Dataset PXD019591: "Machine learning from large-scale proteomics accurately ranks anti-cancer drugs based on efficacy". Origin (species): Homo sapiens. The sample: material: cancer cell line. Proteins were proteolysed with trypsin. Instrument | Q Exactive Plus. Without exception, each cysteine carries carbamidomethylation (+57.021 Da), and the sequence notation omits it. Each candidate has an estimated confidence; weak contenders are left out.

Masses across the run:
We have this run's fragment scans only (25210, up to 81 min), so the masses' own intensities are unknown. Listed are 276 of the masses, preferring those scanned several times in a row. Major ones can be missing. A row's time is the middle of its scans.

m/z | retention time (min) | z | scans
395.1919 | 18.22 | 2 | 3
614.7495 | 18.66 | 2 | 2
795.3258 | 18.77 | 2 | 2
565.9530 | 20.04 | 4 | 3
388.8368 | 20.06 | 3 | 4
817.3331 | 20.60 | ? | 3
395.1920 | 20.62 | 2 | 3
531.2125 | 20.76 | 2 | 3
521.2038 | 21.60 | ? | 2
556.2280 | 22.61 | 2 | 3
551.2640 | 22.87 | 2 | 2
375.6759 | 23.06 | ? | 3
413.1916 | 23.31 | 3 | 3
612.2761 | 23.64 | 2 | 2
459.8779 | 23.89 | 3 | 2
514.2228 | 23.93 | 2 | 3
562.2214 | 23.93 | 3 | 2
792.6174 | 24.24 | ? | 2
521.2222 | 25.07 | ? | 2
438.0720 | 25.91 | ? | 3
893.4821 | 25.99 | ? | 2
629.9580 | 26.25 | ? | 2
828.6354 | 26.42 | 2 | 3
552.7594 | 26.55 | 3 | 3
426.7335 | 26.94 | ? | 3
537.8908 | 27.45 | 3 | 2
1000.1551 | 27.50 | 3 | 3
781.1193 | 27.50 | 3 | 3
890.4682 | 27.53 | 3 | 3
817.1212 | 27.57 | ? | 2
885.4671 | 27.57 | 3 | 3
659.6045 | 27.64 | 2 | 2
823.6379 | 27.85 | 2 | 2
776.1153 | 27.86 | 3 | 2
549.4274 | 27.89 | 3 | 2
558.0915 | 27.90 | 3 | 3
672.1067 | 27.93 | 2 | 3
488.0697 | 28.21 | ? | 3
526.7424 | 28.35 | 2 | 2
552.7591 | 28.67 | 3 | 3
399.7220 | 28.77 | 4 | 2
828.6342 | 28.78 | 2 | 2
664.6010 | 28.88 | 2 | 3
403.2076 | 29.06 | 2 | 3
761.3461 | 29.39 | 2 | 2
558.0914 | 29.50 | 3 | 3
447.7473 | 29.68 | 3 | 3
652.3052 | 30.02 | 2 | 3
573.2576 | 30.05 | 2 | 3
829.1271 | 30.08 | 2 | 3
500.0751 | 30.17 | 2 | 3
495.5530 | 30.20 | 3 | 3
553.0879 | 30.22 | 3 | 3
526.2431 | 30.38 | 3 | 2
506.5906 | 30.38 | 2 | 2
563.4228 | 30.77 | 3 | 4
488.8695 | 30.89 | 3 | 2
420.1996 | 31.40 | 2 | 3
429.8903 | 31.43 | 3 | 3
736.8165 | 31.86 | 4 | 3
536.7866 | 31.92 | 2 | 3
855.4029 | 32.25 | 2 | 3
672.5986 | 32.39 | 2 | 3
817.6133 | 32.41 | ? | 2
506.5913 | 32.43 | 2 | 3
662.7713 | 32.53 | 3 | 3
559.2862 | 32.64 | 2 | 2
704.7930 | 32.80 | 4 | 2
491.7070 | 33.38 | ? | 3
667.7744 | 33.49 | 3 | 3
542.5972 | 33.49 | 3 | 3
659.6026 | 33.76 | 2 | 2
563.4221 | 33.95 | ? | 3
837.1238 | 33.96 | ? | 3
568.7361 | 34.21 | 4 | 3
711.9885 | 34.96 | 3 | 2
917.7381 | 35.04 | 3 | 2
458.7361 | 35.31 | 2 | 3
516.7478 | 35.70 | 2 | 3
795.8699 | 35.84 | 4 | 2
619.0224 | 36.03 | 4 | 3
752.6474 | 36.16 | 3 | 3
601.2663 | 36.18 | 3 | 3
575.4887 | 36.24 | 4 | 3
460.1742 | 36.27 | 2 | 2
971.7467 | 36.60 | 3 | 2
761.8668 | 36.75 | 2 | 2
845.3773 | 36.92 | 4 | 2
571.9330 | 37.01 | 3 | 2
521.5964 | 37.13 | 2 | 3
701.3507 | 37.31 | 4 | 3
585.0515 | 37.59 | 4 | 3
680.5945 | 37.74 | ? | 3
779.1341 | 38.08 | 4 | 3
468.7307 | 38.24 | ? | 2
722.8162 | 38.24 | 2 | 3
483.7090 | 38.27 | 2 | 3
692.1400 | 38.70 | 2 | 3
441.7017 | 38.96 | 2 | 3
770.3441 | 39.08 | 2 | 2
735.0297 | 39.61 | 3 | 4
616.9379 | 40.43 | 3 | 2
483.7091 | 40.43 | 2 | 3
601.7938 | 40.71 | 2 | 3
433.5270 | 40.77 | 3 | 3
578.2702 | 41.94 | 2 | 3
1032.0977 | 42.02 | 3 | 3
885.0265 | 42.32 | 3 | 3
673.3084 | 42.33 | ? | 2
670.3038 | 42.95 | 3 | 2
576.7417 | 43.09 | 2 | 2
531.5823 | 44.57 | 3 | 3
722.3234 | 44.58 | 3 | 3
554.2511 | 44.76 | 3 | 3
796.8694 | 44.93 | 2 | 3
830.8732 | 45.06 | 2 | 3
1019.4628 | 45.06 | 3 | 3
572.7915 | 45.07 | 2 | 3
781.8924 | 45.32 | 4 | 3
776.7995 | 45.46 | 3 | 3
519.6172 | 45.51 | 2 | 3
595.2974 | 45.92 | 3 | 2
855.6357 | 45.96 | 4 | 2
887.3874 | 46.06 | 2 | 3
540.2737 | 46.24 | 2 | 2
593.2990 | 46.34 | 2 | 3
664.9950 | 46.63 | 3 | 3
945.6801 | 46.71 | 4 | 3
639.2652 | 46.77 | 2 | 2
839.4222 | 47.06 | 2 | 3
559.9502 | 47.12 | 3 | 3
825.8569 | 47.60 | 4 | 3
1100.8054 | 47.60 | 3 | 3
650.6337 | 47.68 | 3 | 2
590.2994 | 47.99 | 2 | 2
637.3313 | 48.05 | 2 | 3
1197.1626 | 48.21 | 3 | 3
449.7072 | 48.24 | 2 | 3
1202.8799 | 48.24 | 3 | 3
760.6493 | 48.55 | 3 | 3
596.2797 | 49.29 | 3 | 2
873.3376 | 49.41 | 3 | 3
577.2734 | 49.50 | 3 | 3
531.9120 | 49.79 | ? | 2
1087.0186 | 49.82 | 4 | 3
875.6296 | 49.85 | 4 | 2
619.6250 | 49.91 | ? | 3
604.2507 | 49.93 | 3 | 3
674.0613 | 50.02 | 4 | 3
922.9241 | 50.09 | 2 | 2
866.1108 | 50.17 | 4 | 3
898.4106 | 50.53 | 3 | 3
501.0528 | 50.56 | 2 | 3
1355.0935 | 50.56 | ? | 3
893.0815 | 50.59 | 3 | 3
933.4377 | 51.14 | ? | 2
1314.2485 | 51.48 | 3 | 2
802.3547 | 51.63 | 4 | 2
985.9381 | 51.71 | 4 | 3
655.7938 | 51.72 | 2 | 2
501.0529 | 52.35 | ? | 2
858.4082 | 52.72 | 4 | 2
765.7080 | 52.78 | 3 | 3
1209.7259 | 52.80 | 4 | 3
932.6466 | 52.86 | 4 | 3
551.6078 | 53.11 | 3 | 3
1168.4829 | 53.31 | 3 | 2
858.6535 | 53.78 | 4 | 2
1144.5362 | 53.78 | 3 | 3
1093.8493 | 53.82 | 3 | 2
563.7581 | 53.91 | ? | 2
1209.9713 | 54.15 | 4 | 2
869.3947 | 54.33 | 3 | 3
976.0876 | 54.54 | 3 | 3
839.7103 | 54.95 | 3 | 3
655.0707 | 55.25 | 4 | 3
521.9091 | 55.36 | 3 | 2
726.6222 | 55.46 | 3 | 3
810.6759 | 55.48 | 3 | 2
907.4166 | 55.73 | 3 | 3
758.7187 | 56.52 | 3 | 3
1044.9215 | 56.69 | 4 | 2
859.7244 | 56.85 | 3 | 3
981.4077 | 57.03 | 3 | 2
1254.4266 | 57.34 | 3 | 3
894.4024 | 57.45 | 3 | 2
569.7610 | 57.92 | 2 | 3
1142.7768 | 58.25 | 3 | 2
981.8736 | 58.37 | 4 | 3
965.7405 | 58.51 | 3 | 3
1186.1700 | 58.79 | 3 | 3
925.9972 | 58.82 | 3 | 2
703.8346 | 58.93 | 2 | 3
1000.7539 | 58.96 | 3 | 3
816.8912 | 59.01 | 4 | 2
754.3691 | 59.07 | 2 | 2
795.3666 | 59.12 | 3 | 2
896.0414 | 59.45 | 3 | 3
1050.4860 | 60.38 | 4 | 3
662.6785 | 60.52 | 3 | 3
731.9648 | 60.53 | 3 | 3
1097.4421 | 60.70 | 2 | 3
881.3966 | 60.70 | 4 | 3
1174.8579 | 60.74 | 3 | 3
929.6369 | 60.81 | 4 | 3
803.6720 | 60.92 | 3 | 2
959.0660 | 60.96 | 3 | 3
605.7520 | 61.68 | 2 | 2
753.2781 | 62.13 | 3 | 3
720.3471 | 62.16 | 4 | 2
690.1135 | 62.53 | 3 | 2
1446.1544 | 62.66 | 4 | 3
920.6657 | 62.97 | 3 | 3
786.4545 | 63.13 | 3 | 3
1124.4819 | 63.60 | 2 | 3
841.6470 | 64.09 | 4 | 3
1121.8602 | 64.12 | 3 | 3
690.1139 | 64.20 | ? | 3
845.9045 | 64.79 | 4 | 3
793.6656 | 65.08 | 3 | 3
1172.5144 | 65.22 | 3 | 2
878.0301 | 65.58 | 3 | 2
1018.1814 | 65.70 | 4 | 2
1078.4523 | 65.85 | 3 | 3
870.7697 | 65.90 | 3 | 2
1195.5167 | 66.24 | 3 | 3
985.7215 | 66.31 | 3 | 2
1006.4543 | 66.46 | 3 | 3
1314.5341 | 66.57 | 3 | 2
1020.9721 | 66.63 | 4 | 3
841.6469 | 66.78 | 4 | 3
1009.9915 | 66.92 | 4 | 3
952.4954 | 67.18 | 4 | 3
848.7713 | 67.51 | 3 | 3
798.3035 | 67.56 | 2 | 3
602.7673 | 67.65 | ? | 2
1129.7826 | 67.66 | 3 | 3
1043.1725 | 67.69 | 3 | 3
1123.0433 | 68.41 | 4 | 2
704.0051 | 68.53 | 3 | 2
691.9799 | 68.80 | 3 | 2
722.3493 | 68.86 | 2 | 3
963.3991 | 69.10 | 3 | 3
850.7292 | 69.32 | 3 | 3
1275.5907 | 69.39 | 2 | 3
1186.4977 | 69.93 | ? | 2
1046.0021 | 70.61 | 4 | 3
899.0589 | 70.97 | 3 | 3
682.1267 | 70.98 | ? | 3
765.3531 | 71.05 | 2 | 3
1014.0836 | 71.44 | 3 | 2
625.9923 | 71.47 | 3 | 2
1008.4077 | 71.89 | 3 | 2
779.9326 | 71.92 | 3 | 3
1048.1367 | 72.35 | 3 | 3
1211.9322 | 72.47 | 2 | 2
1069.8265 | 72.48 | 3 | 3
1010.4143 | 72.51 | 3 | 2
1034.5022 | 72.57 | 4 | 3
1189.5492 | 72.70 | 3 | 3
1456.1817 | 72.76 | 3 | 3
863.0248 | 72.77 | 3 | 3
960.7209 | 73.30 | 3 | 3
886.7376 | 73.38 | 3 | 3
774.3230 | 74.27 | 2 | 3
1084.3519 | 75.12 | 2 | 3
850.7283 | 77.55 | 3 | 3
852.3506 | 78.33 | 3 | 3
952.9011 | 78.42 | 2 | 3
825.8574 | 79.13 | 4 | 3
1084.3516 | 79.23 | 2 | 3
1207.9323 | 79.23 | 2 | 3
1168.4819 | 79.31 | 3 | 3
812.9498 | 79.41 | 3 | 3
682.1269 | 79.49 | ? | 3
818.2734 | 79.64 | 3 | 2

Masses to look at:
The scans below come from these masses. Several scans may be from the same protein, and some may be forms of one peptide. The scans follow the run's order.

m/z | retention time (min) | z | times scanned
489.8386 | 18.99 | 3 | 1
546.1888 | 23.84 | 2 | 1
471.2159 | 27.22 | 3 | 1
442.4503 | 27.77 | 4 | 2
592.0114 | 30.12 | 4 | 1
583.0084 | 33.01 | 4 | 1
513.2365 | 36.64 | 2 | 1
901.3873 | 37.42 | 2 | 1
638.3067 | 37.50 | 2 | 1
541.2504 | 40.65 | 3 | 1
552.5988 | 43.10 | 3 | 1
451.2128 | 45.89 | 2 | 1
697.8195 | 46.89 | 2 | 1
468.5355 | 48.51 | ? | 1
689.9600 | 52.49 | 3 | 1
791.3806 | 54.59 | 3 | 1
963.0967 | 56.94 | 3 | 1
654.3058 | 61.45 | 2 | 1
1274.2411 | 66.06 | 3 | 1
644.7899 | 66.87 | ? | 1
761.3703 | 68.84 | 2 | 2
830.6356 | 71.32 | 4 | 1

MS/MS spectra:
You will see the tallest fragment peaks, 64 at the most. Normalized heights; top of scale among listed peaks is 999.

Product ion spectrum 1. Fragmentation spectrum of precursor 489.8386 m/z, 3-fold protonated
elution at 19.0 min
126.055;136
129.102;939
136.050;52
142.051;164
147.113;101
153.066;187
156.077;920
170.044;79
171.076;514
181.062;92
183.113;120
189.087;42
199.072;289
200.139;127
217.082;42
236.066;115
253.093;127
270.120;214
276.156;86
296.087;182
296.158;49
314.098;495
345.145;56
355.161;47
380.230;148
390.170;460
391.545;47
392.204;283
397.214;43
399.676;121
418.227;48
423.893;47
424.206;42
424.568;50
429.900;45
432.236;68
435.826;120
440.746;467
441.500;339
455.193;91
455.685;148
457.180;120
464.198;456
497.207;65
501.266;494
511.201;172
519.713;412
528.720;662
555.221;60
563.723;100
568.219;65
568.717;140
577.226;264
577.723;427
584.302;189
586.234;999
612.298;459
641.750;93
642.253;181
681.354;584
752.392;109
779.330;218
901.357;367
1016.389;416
Candidates:
* S[Phospho]EDEERENENH, 99%
Peak identities: y1 (156.077), b2-H3PO4 (199.072), y2-NH3 (253.093), y2 (270.120), b3-H3PO4 (314.098), y6++ (399.676), y7-H2O++ (455.193), y7-NH3++ (455.685), precursor-H3PO4+++ (457.180), y7++ (464.198), y8-H2O++ (519.713), y8++ (528.720), y9-H2O++ (577.226), y9-NH3++ (577.723), y9++ (586.234), y10-H2O++ (641.750), y5 (642.253)

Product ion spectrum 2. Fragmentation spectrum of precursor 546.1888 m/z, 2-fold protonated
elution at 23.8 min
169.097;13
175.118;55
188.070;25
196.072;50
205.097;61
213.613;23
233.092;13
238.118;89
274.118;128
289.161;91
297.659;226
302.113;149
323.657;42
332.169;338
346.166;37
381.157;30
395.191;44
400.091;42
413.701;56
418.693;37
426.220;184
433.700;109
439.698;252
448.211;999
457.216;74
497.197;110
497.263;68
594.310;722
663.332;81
Candidates:
* S[Phospho]YS[Phospho]PAHNR, 99%
Peak identities: PA internal (169.097), y1 (175.118), b2-H3PO4 (233.092), y2 (289.161), y5++ (297.659), y6-H3PO4++ (332.169), y6++ (381.157), b3-H3PO4 (400.091), y7-H3PO4++ (413.701), y3 (426.220), precursor-H3PO4++ (497.197), y5 (594.310), y6-H3PO4 (663.332)

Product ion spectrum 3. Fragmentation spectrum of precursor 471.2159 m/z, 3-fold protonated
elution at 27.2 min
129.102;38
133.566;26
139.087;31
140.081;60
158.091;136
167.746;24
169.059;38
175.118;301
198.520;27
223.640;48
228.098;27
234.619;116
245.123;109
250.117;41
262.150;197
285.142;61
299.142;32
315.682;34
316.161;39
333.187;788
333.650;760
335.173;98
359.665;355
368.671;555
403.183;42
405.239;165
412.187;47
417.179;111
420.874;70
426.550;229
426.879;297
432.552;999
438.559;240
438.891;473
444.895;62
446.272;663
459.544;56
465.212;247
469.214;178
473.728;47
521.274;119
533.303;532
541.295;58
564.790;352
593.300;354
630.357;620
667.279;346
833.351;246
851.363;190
Candidates:
* QGSGRES[Phospho]PSLASR, 98%
Peak identities: a2 (158.091), b2-NH3 (169.059), y1 (175.118), y4++ (223.640), b5-H2O++ (234.619), a3 (245.123), y2 (262.150), b6-H2O++ (299.142), y6++ (315.682), y3-NH3 (316.161), y3 (333.187), precursor-H3PO4+++ (438.559), y4 (446.272), precursor-H2O+++ (465.212), b5-NH3 (469.214), y10-H3PO4++ (521.274), y5 (533.303), y11-H3PO4++ (564.790), y12-H3PO4++ (593.300), y6 (630.357)

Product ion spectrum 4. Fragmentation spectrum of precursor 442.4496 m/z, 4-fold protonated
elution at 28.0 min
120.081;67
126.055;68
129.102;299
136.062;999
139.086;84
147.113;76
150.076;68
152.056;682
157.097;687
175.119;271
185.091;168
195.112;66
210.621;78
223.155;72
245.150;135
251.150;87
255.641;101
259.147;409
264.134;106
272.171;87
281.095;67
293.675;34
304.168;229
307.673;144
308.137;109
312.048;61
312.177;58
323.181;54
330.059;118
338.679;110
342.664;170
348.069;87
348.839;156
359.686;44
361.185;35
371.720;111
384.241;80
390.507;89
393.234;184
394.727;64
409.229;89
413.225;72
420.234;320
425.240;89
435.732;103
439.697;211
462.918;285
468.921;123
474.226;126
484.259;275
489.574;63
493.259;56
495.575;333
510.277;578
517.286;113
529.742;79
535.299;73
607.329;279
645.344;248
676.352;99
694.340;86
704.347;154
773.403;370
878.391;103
Candidates:
* SPPPRS[Phospho]PPPS[Phospho]PPTHR, 95%
* S[Phospho]PPPRSPPPS[Phospho]PPTHR, 5%
Localization is not certain.
Peak identities under the best match: a2 (157.097), y1 (175.119), b2 (185.091), PP internal (195.112), y4++ (255.641), b5-H2O++ (259.147), b3-H2O (264.134), y5++ (304.168), y2 (312.177), y6-H3PO4++ (338.679), b4-H2O (361.185), y3 (413.225), y8-H3PO4++ (435.732), b8-H2O++ (439.697), y9-H3PO4++ (484.259), y4 (510.277), b5-H2O (517.286), b5 (535.299), y5 (607.329), y6-H3PO4 (676.352), y12-H3PO4++ (694.340), y7-H3PO4 (773.403), b8-H2O (878.391)

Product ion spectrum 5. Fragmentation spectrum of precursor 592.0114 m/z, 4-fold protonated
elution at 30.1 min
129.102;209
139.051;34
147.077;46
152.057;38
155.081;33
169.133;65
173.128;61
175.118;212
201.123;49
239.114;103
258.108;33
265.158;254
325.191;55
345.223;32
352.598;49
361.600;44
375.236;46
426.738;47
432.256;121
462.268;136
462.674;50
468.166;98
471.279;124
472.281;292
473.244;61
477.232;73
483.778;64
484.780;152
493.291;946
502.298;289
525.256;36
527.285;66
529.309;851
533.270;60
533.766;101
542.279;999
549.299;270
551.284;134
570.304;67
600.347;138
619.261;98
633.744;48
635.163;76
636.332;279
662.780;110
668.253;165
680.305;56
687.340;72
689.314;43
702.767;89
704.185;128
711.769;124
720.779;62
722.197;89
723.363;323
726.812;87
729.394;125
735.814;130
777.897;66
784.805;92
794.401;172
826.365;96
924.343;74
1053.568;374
Candidates:
* HTS[Phospho]CSSAGNDSKPVQEAPSVAR, 70%
* HTSCS[Phospho]SAGNDSKPVQEAPSVAR, 10%
Localization is not certain.
Peak identities under the best match: y1 (175.118), b2 (239.114), y5++ (265.158), y3 (345.223), b6-H2O++ (361.600), y4 (432.256), b4-H3PO4 (468.166), y10++ (527.285), y5 (529.309), y6 (600.347), b5-H2O (635.163), b6-H2O (722.197), y7 (729.394), y15++ (777.897), y10 (1053.568)

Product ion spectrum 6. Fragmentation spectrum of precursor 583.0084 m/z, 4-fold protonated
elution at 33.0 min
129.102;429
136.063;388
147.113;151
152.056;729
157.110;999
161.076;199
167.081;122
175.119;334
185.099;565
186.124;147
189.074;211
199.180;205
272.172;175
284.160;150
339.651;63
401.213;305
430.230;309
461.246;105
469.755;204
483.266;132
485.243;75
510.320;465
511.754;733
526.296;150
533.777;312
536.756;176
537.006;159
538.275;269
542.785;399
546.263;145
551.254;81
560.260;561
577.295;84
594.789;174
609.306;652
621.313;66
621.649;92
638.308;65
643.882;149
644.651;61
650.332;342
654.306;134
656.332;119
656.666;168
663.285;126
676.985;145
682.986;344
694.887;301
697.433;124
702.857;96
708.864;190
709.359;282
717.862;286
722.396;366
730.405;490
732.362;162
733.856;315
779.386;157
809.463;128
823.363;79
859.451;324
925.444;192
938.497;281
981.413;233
Candidates:
* S[Phospho]PSGLRSPSES[Phospho]PQHIAHPER, 85%
* SPSGLRS[Phospho]PSES[Phospho]PQHIAHPER, 5%
Localization is not certain.
Peak identities under the best match: b2-H3PO4 (167.081), y1 (175.119), b6++ (339.651), y3 (401.213), y7++ (430.230), y9-H2O++ (533.777), y4 (538.275), y9++ (542.785), y10-H3PO4++ (577.295), y5 (609.306), y6 (722.396), y13-H3PO4++ (733.856), y7 (859.451)

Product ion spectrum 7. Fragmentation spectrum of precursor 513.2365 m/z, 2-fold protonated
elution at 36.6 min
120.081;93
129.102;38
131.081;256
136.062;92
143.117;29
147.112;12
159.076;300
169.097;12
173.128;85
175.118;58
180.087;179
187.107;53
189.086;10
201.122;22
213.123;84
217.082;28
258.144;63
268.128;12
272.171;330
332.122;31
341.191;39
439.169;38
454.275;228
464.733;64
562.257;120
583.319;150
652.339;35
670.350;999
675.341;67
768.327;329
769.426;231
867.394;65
Candidates:
* SAVSELS[Phospho]PR, 99%
Peak identities: a2 (131.081), b2 (159.076), VS-H2O internal (169.097), y1 (175.118), VS internal (187.107), SE-CO internal (189.086), SE internal (217.082), b3 (258.144), y2 (272.171), y3-H3PO4 (341.191), y3 (439.169), y4-H3PO4 (454.275), y5-H3PO4 (583.319), y6-H3PO4 (670.350), y6 (768.327), y7-H3PO4 (769.426), y7 (867.394)

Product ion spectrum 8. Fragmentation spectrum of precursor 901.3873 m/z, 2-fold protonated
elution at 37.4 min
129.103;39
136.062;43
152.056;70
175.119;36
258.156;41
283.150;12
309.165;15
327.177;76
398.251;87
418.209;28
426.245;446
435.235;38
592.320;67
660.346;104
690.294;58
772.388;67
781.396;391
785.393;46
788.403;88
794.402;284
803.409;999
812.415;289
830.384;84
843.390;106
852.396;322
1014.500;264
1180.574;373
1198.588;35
Candidates:
* RTS[Phospho]VPS[Phospho]PEQPQPYR, 90%
* RT[Phospho]SVPS[Phospho]PEQPQPYR, 10%
Localization is not certain.
Peak identities under the best match: y1 (175.119), b2 (258.156), b3-H3PO4 (327.177), y3-NH3 (418.209), b4-H3PO4 (426.245), y3 (435.235), y5 (660.346), b6-H3PO4 (690.294), y6 (788.403), precursor-H3PO4++ (852.396), y8 (1014.500), y10-H3PO4 (1180.574)

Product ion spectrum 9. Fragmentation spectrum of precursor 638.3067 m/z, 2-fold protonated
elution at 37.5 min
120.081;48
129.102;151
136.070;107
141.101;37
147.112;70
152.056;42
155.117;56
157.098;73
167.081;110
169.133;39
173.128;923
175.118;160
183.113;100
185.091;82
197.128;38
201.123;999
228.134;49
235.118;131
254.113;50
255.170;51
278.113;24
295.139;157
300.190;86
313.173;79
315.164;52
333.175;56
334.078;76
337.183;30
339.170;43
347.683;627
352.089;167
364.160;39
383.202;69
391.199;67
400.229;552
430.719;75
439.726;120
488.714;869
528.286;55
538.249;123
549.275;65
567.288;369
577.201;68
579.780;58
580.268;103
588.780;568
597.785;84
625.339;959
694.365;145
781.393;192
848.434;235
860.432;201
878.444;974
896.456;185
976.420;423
Candidates:
* SIVPSS[Phospho]PQPQR, 98%
Peak identities: PS-CO internal (157.098), PS-H2O internal (167.081), VP-CO internal (169.133), a2 (173.128), y1 (175.118), b2-H2O (183.113), PS internal (185.091), VP internal (197.128), b2 (201.123), b3 (300.190), y5++ (313.173), PSS[Phospho]-H2O internal (334.078), y6-H3PO4++ (347.683), PSS[Phospho] internal (352.089), y3-NH3 (383.202), y7-H3PO4++ (391.199), y3 (400.229), y8-H3PO4++ (439.726), y8++ (488.714), y4 (528.286), y9++ (538.249), PSS[Phospho]PQ internal (577.201), y5 (625.339), y6-H3PO4 (694.365), y7-H3PO4 (781.393), y8-H3PO4 (878.444), y8 (976.420)

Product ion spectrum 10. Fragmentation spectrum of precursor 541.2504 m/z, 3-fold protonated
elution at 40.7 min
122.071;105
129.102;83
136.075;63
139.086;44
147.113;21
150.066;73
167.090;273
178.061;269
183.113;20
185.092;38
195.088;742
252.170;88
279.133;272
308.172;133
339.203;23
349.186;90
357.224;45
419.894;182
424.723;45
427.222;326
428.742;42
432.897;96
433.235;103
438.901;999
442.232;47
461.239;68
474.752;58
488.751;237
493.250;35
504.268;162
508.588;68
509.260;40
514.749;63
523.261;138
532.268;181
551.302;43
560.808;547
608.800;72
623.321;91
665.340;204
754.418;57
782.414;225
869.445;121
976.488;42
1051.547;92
Candidates:
* GHLSRPEAQSLS[Phospho]PY, 95%
Peak identities: imm(Y) (136.075), b2 (195.088), y2 (279.133), b3 (308.172), LSR internal (357.224), b8++ (424.723), y4-H3PO4 (461.239), b9++ (488.751), precursor-H3PO4+++ (508.588), b10-H2O++ (523.261), b10++ (532.268), b5 (551.302), y11-H3PO4++ (608.800), b12-H3PO4++ (623.321), y12-H3PO4++ (665.340), b9 (976.488)

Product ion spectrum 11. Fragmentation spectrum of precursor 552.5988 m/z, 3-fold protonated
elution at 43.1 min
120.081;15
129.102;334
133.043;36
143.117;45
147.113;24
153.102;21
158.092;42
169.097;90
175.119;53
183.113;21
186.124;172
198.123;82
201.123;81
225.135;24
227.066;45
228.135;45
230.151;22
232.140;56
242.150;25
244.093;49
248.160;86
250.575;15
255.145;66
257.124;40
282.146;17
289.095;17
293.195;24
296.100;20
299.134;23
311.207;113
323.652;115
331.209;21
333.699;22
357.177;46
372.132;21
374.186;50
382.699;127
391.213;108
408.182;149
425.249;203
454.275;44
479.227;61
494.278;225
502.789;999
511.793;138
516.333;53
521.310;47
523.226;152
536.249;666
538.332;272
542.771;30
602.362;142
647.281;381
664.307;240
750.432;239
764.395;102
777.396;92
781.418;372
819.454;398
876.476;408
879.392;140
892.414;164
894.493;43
Candidates:
* S[Phospho]KINLQDLQGACTK, 99%
Peak identities: y1-H2O (129.102), imm(C(cam)) (133.043), y1 (147.113), b2-H3PO4 (198.123), IN internal (228.135), y2-H2O (230.151), LQ internal (242.150), QD internal (244.093), y2 (248.160), QGA internal (257.124), GAC internal (289.095), b2 (296.100), b3-H3PO4 (311.207), y6-H2O++ (323.652), b6-H3PO4++ (333.699), LQD internal (357.177), b7-H3PO4++ (391.213), b4-H3PO4 (425.249), y4 (479.227), b4 (523.226), y5 (536.249), b5-H3PO4 (538.332), y6-NH3 (647.281), y6 (664.307), y7 (777.396), b7-H3PO4 (781.418), b7 (879.392), y8 (892.414)

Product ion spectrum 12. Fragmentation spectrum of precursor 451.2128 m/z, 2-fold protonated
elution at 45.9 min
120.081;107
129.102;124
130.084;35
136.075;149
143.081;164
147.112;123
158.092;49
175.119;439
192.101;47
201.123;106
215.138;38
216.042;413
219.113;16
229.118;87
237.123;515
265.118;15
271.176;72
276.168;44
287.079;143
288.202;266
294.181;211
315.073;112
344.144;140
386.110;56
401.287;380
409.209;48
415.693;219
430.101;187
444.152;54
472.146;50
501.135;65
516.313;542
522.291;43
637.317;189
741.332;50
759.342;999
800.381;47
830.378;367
Candidates:
* AAY[Phospho]DILR, 99%
Peak identities: imm(Y) (136.075), b2 (143.081), y1-NH3 (158.092), y1 (175.119), DI-CO internal (201.123), imm(Y(ph)) (216.042), DI internal (229.118), y2-NH3 (271.176), AY[Phospho]-CO internal (287.079), y2 (288.202), AY[Phospho] internal (315.073), b3 (386.110), y3 (401.287), y6++ (415.693), AY[Phospho]D internal (430.101), Y[Phospho]DI internal (472.146), b4 (501.135), y4 (516.313), y5-H2O (741.332), y5 (759.342), y6 (830.378)

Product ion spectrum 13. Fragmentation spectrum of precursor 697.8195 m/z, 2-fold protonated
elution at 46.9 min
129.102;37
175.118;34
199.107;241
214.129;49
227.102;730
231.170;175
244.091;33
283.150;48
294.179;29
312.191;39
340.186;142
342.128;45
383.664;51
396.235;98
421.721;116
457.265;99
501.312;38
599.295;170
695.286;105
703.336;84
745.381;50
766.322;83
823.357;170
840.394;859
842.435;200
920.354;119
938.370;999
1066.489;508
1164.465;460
Candidates:
* RGS[Phospho]LSNAGDPEIV, 90%
* RGSLS[Phospho]NAGDPEIV, 5%
Localization is not certain.
Peak identities under the best match: PE-CO internal (199.107), b2 (214.129), PE internal (227.102), y2 (231.170), AGD internal (244.091), b3-H3PO4 (283.150), PEI internal (340.186), DPE internal (342.128), b7++ (383.664), b4-H3PO4 (396.235), y4 (457.265), b6 (695.286), b7 (766.322), b9-H3PO4 (840.394), b9-H2O (920.354), b9 (938.370), b11-H3PO4 (1066.489), b11 (1164.465)

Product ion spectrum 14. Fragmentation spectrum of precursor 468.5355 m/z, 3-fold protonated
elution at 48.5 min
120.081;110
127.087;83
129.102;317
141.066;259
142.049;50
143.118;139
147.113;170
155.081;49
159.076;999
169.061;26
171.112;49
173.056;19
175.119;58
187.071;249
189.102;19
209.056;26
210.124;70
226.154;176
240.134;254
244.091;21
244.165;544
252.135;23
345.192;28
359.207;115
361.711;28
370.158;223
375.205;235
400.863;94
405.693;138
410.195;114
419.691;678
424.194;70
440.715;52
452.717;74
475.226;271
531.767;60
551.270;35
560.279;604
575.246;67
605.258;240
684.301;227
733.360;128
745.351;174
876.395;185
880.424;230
Candidates:
* DAGLS[Phospho]FKDDMPK, 99%
Peak identities: imm(F) (120.081), y1-H2O (129.102), GL-CO internal (143.118), y1 (147.113), a2 (159.076), b2-H2O (169.061), GL internal (171.112), b2 (187.071), y2-H2O (226.154), b3 (244.091), y2 (244.165), y3 (375.205), y7++ (440.715), y8-H3PO4++ (475.226), y9-H3PO4++ (531.767), y10-H3PO4++ (560.279), y5 (605.258), y6 (733.360), y7 (880.424)

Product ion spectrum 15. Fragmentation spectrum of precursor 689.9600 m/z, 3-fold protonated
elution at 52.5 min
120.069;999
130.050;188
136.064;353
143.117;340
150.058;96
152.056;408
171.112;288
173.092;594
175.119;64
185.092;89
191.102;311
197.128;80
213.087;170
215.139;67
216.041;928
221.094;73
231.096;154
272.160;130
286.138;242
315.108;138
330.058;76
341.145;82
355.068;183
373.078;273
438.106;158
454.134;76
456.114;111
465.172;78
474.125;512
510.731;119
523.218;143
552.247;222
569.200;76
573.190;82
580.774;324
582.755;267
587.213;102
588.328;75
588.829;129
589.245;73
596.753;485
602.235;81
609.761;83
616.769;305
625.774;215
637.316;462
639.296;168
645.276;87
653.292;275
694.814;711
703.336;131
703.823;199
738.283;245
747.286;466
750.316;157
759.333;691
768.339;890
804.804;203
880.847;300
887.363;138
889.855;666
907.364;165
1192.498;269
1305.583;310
Candidates:
* VADPDHDHTGFLTEY[Phospho]VAT, 70%
* VADPDHDHTGFLT[Phospho]EYVAT, 25%
Localization is not certain.
Peak identities under the best match: a2 (143.117), b2 (171.112), y2-H2O (173.092), DP-CO internal (185.092), y2 (191.102), LT-H2O internal (197.128), DP internal (213.087), LT internal (215.139), imm(Y(ph)) (216.041), TE internal (231.096), y3-H2O (272.160), b3 (286.138), EY[Phospho]-H2O internal (355.068), EY[Phospho] internal (373.078), TEY[Phospho]-H2O internal (456.114), DPDH internal (465.172), TEY[Phospho] internal (474.125), b10++ (523.218), TEY[Phospho]V internal (573.190), LTEY[Phospho] internal (587.213), b11++ (596.753), b12++ (653.292), b13-H2O++ (694.814), b13++ (703.823), b14-H2O++ (759.333), b14++ (768.339), b15-H2O++ (880.847), b8 (887.363), b15++ (889.855), b11 (1192.498), b12 (1305.583)

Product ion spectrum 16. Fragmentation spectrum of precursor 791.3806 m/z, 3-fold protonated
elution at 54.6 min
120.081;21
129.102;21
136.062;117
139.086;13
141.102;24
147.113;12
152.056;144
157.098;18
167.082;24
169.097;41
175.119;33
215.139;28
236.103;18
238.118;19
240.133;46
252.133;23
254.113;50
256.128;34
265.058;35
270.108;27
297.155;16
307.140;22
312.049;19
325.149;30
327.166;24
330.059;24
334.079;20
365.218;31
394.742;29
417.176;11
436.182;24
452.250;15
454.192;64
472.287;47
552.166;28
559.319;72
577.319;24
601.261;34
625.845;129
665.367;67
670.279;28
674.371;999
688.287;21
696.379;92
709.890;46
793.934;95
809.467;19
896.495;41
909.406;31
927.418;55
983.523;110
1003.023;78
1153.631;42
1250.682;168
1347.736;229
Candidates:
* S[Phospho]PSAEFSPAAPPGISSIHSPSLR, 95%
Peak identities: imm(F) (120.081), PA-CO internal (141.102), b2-H3PO4 (167.082), PA internal (169.097), y1 (175.119), PSA-H2O internal (238.118), PAA internal (240.133), PPG internal (252.133), b3-H3PO4 (254.113), PSA internal (256.128), b2 (265.058), b4-H3PO4 (325.149), SPAA internal (327.166), b3-H2O (334.079), PPGI internal (365.218), PPGIS internal (452.250), b5-H3PO4 (454.192), y4 (472.287), b5 (552.166), y5 (559.319), y11++ (577.319), b6-H3PO4 (601.261), y12++ (625.845), y13-H2O++ (665.367), y13++ (674.371), b7-H3PO4 (688.287), y6 (696.379), y14++ (709.890), y16++ (793.934), y7 (809.467), y8 (896.495), b10-H3PO4 (927.418), y9 (983.523), y11 (1153.631), y12 (1250.682), y13 (1347.736)

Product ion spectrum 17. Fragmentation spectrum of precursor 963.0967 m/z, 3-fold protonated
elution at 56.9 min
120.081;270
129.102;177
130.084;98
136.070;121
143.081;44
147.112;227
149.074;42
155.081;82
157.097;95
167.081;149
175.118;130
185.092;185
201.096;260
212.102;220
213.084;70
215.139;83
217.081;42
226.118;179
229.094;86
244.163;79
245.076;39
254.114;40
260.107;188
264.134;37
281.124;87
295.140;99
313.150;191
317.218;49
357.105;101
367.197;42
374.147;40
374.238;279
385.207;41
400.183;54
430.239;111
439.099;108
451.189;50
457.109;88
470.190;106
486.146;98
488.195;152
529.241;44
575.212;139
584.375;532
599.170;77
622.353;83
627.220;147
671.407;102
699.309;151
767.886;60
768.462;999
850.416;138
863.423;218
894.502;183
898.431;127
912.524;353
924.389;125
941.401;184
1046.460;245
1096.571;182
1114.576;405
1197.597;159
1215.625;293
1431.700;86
Candidates:
* MQNNSSPSISPNTS[Phospho]FTSDGSPSPLGGIK, 55%
* MQNNSS[Phospho]PSISPNTSFTSDGSPSPLGGIK, 15%
* MQNNSSPSISPNT[Phospho]SFTSDGSPSPLGGIK, 10%
* MQNNSSPSIS[Phospho]PNTSFTSDGSPSPLGGIK, 5%
Localization is not certain.
Peak identities under the best match: imm(F) (120.081), y1-H2O (129.102), y1-NH3 (130.084), y1 (147.112), SP-CO internal (157.097), SP-H2O internal (167.081), SP internal (185.092), NN-CO internal (201.096), PN internal (212.102), NN internal (229.094), y5++ (244.163), b2 (260.107), PNT-H2O internal (295.140), PNT internal (313.150), y3 (317.218), b3 (374.147), y4 (374.238), SPSI internal (385.207), SPNT internal (400.183), b4-H2O (470.190), b4 (488.195), y6 (584.375), PNTS[Phospho]F internal (627.220), y7 (671.407), y8 (768.462), y10-H2O (894.502), y10 (912.524), b9-H2O (941.401), b10 (1046.460), y12-H2O (1096.571), y12 (1114.576), y13-H2O (1197.597), y13 (1215.625), y15-H3PO4 (1431.700)

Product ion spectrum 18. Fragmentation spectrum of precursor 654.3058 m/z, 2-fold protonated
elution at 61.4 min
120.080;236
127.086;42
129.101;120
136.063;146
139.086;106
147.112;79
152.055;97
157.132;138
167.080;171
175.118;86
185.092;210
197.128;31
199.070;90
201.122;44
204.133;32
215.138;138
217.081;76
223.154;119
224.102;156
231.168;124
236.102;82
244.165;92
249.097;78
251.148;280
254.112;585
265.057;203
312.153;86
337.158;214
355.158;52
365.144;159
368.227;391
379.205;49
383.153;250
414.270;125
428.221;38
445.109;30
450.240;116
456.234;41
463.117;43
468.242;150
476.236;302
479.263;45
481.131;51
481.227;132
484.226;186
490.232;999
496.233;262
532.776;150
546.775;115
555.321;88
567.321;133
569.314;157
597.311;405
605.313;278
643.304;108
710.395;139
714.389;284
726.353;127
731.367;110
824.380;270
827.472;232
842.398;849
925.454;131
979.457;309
Candidates:
* S[Phospho]PSELFAQHIV, 90%
* SPS[Phospho]ELFAQHIV, 5%
Localization is not certain.
Peak identities under the best match: imm(F) (120.080), b2-H3PO4 (167.080), PS internal (185.092), SE-H2O internal (199.070), SE internal (217.081), HI-CO internal (223.154), y2 (231.168), HI internal (251.148), b3-H3PO4 (254.112), b2 (265.057), AQH internal (337.158), y3 (368.227), QHI internal (379.205), b4-H3PO4 (383.153), AQHI internal (450.240), b4-H2O (463.117), y4-NH3 (479.263), b4 (481.131), FAQH internal (484.226), b9-H3PO4++ (490.232), b5-H3PO4 (496.233), b10-H3PO4++ (546.775), y5 (567.321), precursor-H3PO4++ (605.313), b6-H3PO4 (643.304), y6 (714.389), y7 (827.472), b8-H3PO4 (842.398), b9-H3PO4 (979.457)

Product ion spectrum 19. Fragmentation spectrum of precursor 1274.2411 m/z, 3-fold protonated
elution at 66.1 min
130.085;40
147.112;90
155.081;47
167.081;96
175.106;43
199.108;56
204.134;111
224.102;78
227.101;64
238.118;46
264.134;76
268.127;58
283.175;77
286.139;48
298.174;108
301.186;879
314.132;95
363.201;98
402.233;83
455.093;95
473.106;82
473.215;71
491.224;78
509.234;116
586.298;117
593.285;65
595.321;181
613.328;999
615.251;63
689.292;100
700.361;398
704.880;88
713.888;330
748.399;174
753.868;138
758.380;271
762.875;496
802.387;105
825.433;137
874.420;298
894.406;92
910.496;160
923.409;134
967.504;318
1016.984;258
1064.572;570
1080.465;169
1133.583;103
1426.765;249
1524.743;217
Candidates:
* AMVADNSLYDPESPVTPSTPGS[Phospho]PPVS[Phospho]PGPLSPGGTPGK, 90%
Peak identities: y1-NH3 (130.085), y1 (147.112), PG internal (155.081), TP internal (199.108), y2 (204.134), PE internal (227.101), y3-H2O (283.175), VAD internal (286.139), PVT internal (298.174), y3 (301.186), PES internal (314.132), y4 (402.233), y7-H2O (595.321), y7 (613.328), PGS[Phospho]PPV internal (615.251), b7 (689.292), y8 (700.361), y16-H3PO4++ (713.888), y16-H2O++ (753.868), y16++ (762.875), y19-H3PO4++ (874.420), y10 (910.496), y19++ (923.409), y22-H3PO4++ (1016.984), y12 (1064.572), b10 (1080.465), y13-H3PO4 (1133.583), y16-H3PO4 (1426.765), y16 (1524.743)

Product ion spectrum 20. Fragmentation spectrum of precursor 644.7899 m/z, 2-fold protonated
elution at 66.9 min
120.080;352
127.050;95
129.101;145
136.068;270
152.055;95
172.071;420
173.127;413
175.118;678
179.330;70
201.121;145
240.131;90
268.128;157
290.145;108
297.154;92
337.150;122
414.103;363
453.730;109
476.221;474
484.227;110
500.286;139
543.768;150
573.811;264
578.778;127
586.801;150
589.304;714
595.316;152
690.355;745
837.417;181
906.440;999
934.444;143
Candidates:
* NGIS[Phospho]FTIWDR, 99%
Peak identities: imm(F) (120.080), b2 (172.071), y1 (175.118), b3-NH3 (268.128), y2 (290.145), y7-H3PO4++ (453.730), y3 (476.221), y4 (589.304), y5 (690.355), y6 (837.417), y7-H3PO4 (906.440)

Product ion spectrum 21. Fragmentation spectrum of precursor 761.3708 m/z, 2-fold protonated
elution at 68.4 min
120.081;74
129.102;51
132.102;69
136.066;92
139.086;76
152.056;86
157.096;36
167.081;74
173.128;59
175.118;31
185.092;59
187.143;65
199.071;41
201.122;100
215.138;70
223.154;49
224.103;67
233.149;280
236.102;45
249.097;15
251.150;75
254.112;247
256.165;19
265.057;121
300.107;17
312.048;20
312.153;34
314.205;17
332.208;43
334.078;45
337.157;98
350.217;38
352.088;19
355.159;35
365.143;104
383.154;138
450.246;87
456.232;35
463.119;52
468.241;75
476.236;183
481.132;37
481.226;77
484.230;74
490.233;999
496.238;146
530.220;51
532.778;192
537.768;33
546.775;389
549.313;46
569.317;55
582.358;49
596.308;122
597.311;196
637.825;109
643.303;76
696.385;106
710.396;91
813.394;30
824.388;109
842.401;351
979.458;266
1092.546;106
Against scan 18, the neutral mass is about 214.13 Da heavier. Recurring here: that scan's b2 and b4. Shifted by that mass: scan 18's y3 to 582.358 (y5 here).
Candidates:
* S[Phospho]PSELFAQHIVTI, 98%
Peak identities: imm(F) (120.081), y1 (132.102), PS-CO internal (157.096), b2-H3PO4 (167.081), VT-CO internal (173.128), PS internal (185.092), VT internal (201.122), y2-H2O (215.138), HI-CO internal (223.154), y2 (233.149), HI internal (251.150), b3-H3PO4 (254.112), b2 (265.057), y3-H2O (314.205), b3-H2O (334.078), HIV internal (350.217), b3 (352.088), b4-H3PO4 (383.154), AQHI internal (450.246), b4-H2O (463.119), b4 (481.132), FAQH internal (484.230), b9-H3PO4++ (490.233), b5-H3PO4 (496.238), b9-H2O++ (530.220), b10-H3PO4++ (546.775), y5 (582.358), b11-H3PO4++ (596.308), b6-H3PO4 (643.303), b8-H3PO4 (842.401), b9-H3PO4 (979.458), b10-H3PO4 (1092.546)

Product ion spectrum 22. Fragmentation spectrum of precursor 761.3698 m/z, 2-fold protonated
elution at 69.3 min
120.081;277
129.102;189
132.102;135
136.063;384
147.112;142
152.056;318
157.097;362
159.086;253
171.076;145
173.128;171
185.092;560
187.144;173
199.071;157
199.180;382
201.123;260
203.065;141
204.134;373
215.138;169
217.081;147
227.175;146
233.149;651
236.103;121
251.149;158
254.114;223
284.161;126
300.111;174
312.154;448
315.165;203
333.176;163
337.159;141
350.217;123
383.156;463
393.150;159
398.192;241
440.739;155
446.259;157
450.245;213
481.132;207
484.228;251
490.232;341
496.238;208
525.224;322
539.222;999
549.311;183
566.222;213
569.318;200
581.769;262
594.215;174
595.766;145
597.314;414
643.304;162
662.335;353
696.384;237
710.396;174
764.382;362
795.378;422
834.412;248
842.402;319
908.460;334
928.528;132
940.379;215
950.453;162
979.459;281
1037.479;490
The same precursor as scan 21. A modification may sit on another residue here, which would move the fragments between the two sites. Shared peaks include scan 21's b4, y1 and y2.
Candidates:
* SPS[Phospho]ELFAQHIVTI, 85%
* S[Phospho]PSELFAQHIVTI, 15%
Localization is not certain.
Peak identities under the best match: imm(F) (120.081), y1 (132.102), a2 (157.097), b2 (185.092), y2-H2O (215.138), y2 (233.149), b3-H3PO4 (254.114), AQH internal (337.159), HIV internal (350.217), b4-H3PO4 (383.156), AQHI internal (450.245), b4 (481.132), FAQH internal (484.228), b9-H3PO4++ (490.232), b5-H3PO4 (496.238), b9++ (539.222), a5 (566.222), b5 (594.215), b10++ (595.766), b6-H3PO4 (643.304), b8-H3PO4 (842.402), y8 (928.528), b8 (940.379), b9-H3PO4 (979.459)

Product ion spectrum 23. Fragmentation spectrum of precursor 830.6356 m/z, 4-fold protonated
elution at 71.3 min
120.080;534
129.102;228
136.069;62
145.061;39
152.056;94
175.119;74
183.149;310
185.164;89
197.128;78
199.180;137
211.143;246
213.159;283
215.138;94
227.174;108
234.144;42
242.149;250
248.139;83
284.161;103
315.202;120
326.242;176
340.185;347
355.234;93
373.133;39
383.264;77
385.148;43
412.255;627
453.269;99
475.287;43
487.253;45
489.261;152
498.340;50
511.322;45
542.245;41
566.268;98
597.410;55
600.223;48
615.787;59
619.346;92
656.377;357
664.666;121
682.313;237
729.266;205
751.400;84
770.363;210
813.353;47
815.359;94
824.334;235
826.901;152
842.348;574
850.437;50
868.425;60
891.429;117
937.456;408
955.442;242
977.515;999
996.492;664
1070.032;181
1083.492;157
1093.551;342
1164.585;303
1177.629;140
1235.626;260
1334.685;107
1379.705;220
Candidates:
* AS[Phospho]TDNEELLQFPLELCSDSLPSHPFPPAK, 70%
* AST[Phospho]DNEELLQFPLELCSDSLPSHPFPPAK, 30%
Localization is not certain.
Peak identities under the best match: imm(F) (120.080), y1-H2O (129.102), PL-CO internal (183.149), LL-CO internal (199.180), PL internal (211.143), LL internal (227.174), LQ internal (242.149), y3 (315.202), PLE internal (340.185), LLQ internal (355.234), NEE internal (373.133), y4 (412.255), PLEL internal (453.269), FPLE internal (487.253), y9++ (489.261), PSHPF internal (566.268), b6-H3PO4 (600.223), y6 (656.377), y18+++ (664.666), b7-H3PO4 (729.266), y14++ (770.363), y15++ (826.901), b8-H3PO4 (842.348), y16++ (891.429), b9-H3PO4 (955.442), y9 (977.515), y18++ (996.492), y19++ (1070.032), y28+++ (1083.492), y11 (1177.629), y13 (1379.705)

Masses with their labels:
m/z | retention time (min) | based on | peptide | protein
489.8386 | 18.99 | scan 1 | S[Phospho]EDEERENENH | CDK11A (or a close relative)
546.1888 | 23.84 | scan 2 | S[Phospho]YS[Phospho]PAHNR | THRAP3
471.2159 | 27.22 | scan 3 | QGSGRES[Phospho]PSLASR | ATXN2L
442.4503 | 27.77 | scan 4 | SPPPRS[Phospho]PPPS[Phospho]PPTHR (site uncertain) | POM121
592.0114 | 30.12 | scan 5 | HTS[Phospho]CSSAGNDSKPVQEAPSVAR (uncertain) | STIM2, if the peptide is right
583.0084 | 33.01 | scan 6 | S[Phospho]PSGLRSPSES[Phospho]PQHIAHPER (site uncertain) | ZFYVE26
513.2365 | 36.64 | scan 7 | SAVSELS[Phospho]PR | THRAP3
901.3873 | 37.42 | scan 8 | RTS[Phospho]VPS[Phospho]PEQPQPYR (site uncertain) | DENND1A
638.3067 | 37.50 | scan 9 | SIVPSS[Phospho]PQPQR | STIM2
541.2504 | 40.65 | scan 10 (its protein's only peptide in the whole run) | GHLSRPEAQSLS[Phospho]PY | MTA2 (rests on one peptide)
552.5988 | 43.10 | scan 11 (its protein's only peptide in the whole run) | S[Phospho]KINLQDLQGACTK | HMGCR (rests on one peptide)
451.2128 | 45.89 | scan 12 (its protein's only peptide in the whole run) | AAY[Phospho]DILR | XAF1 (rests on one peptide)
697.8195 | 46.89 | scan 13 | RGS[Phospho]LSNAGDPEIV (site uncertain) | NRDC
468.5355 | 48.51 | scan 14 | DAGLS[Phospho]FKDDMPK | RBM22
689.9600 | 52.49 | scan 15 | VADPDHDHTGFLTEY[Phospho]VAT (site uncertain) | MAPK1
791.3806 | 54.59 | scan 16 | S[Phospho]PSAEFSPAAPPGISSIHSPSLR | ZFYVE26
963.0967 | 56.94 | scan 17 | MQNNSSPSISPNTS[Phospho]FTSDGSPSPLGGIK (site uncertain) | XRN2
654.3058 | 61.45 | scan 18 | S[Phospho]PSELFAQHIV (site uncertain) | THRAP3
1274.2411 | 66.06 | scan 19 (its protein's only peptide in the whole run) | AMVADNSLYDPESPVTPSTPGS[Phospho]PPVS[Phospho]PGPLSPGGTPGK | RELL1 (rests on one peptide)
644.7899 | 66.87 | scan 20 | NGIS[Phospho]FTIWDR | UBA6
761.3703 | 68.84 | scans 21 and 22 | S[Phospho]PSELFAQHIVTI | THRAP3
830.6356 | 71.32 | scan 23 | AS[Phospho]TDNEELLQFPLELCSDSLPSHPFPPAK (site uncertain) | C2CD5

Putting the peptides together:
- Scans 2, 7, 18, 21 and 22: 4 peptides of Thyroid hormone receptor-associated protein 3 (THRAP3, Q9Y2W1). These scans cover residues 53-60, 237-245 and 622-634 of its 955 residues.
- Scans 6 and 16: 2 peptides of Zinc finger FYVE domain-containing protein 26 (ZFYVE26, Q68DK2). These scans cover residues 609-628 and 1762-1784 of its 2539 residues.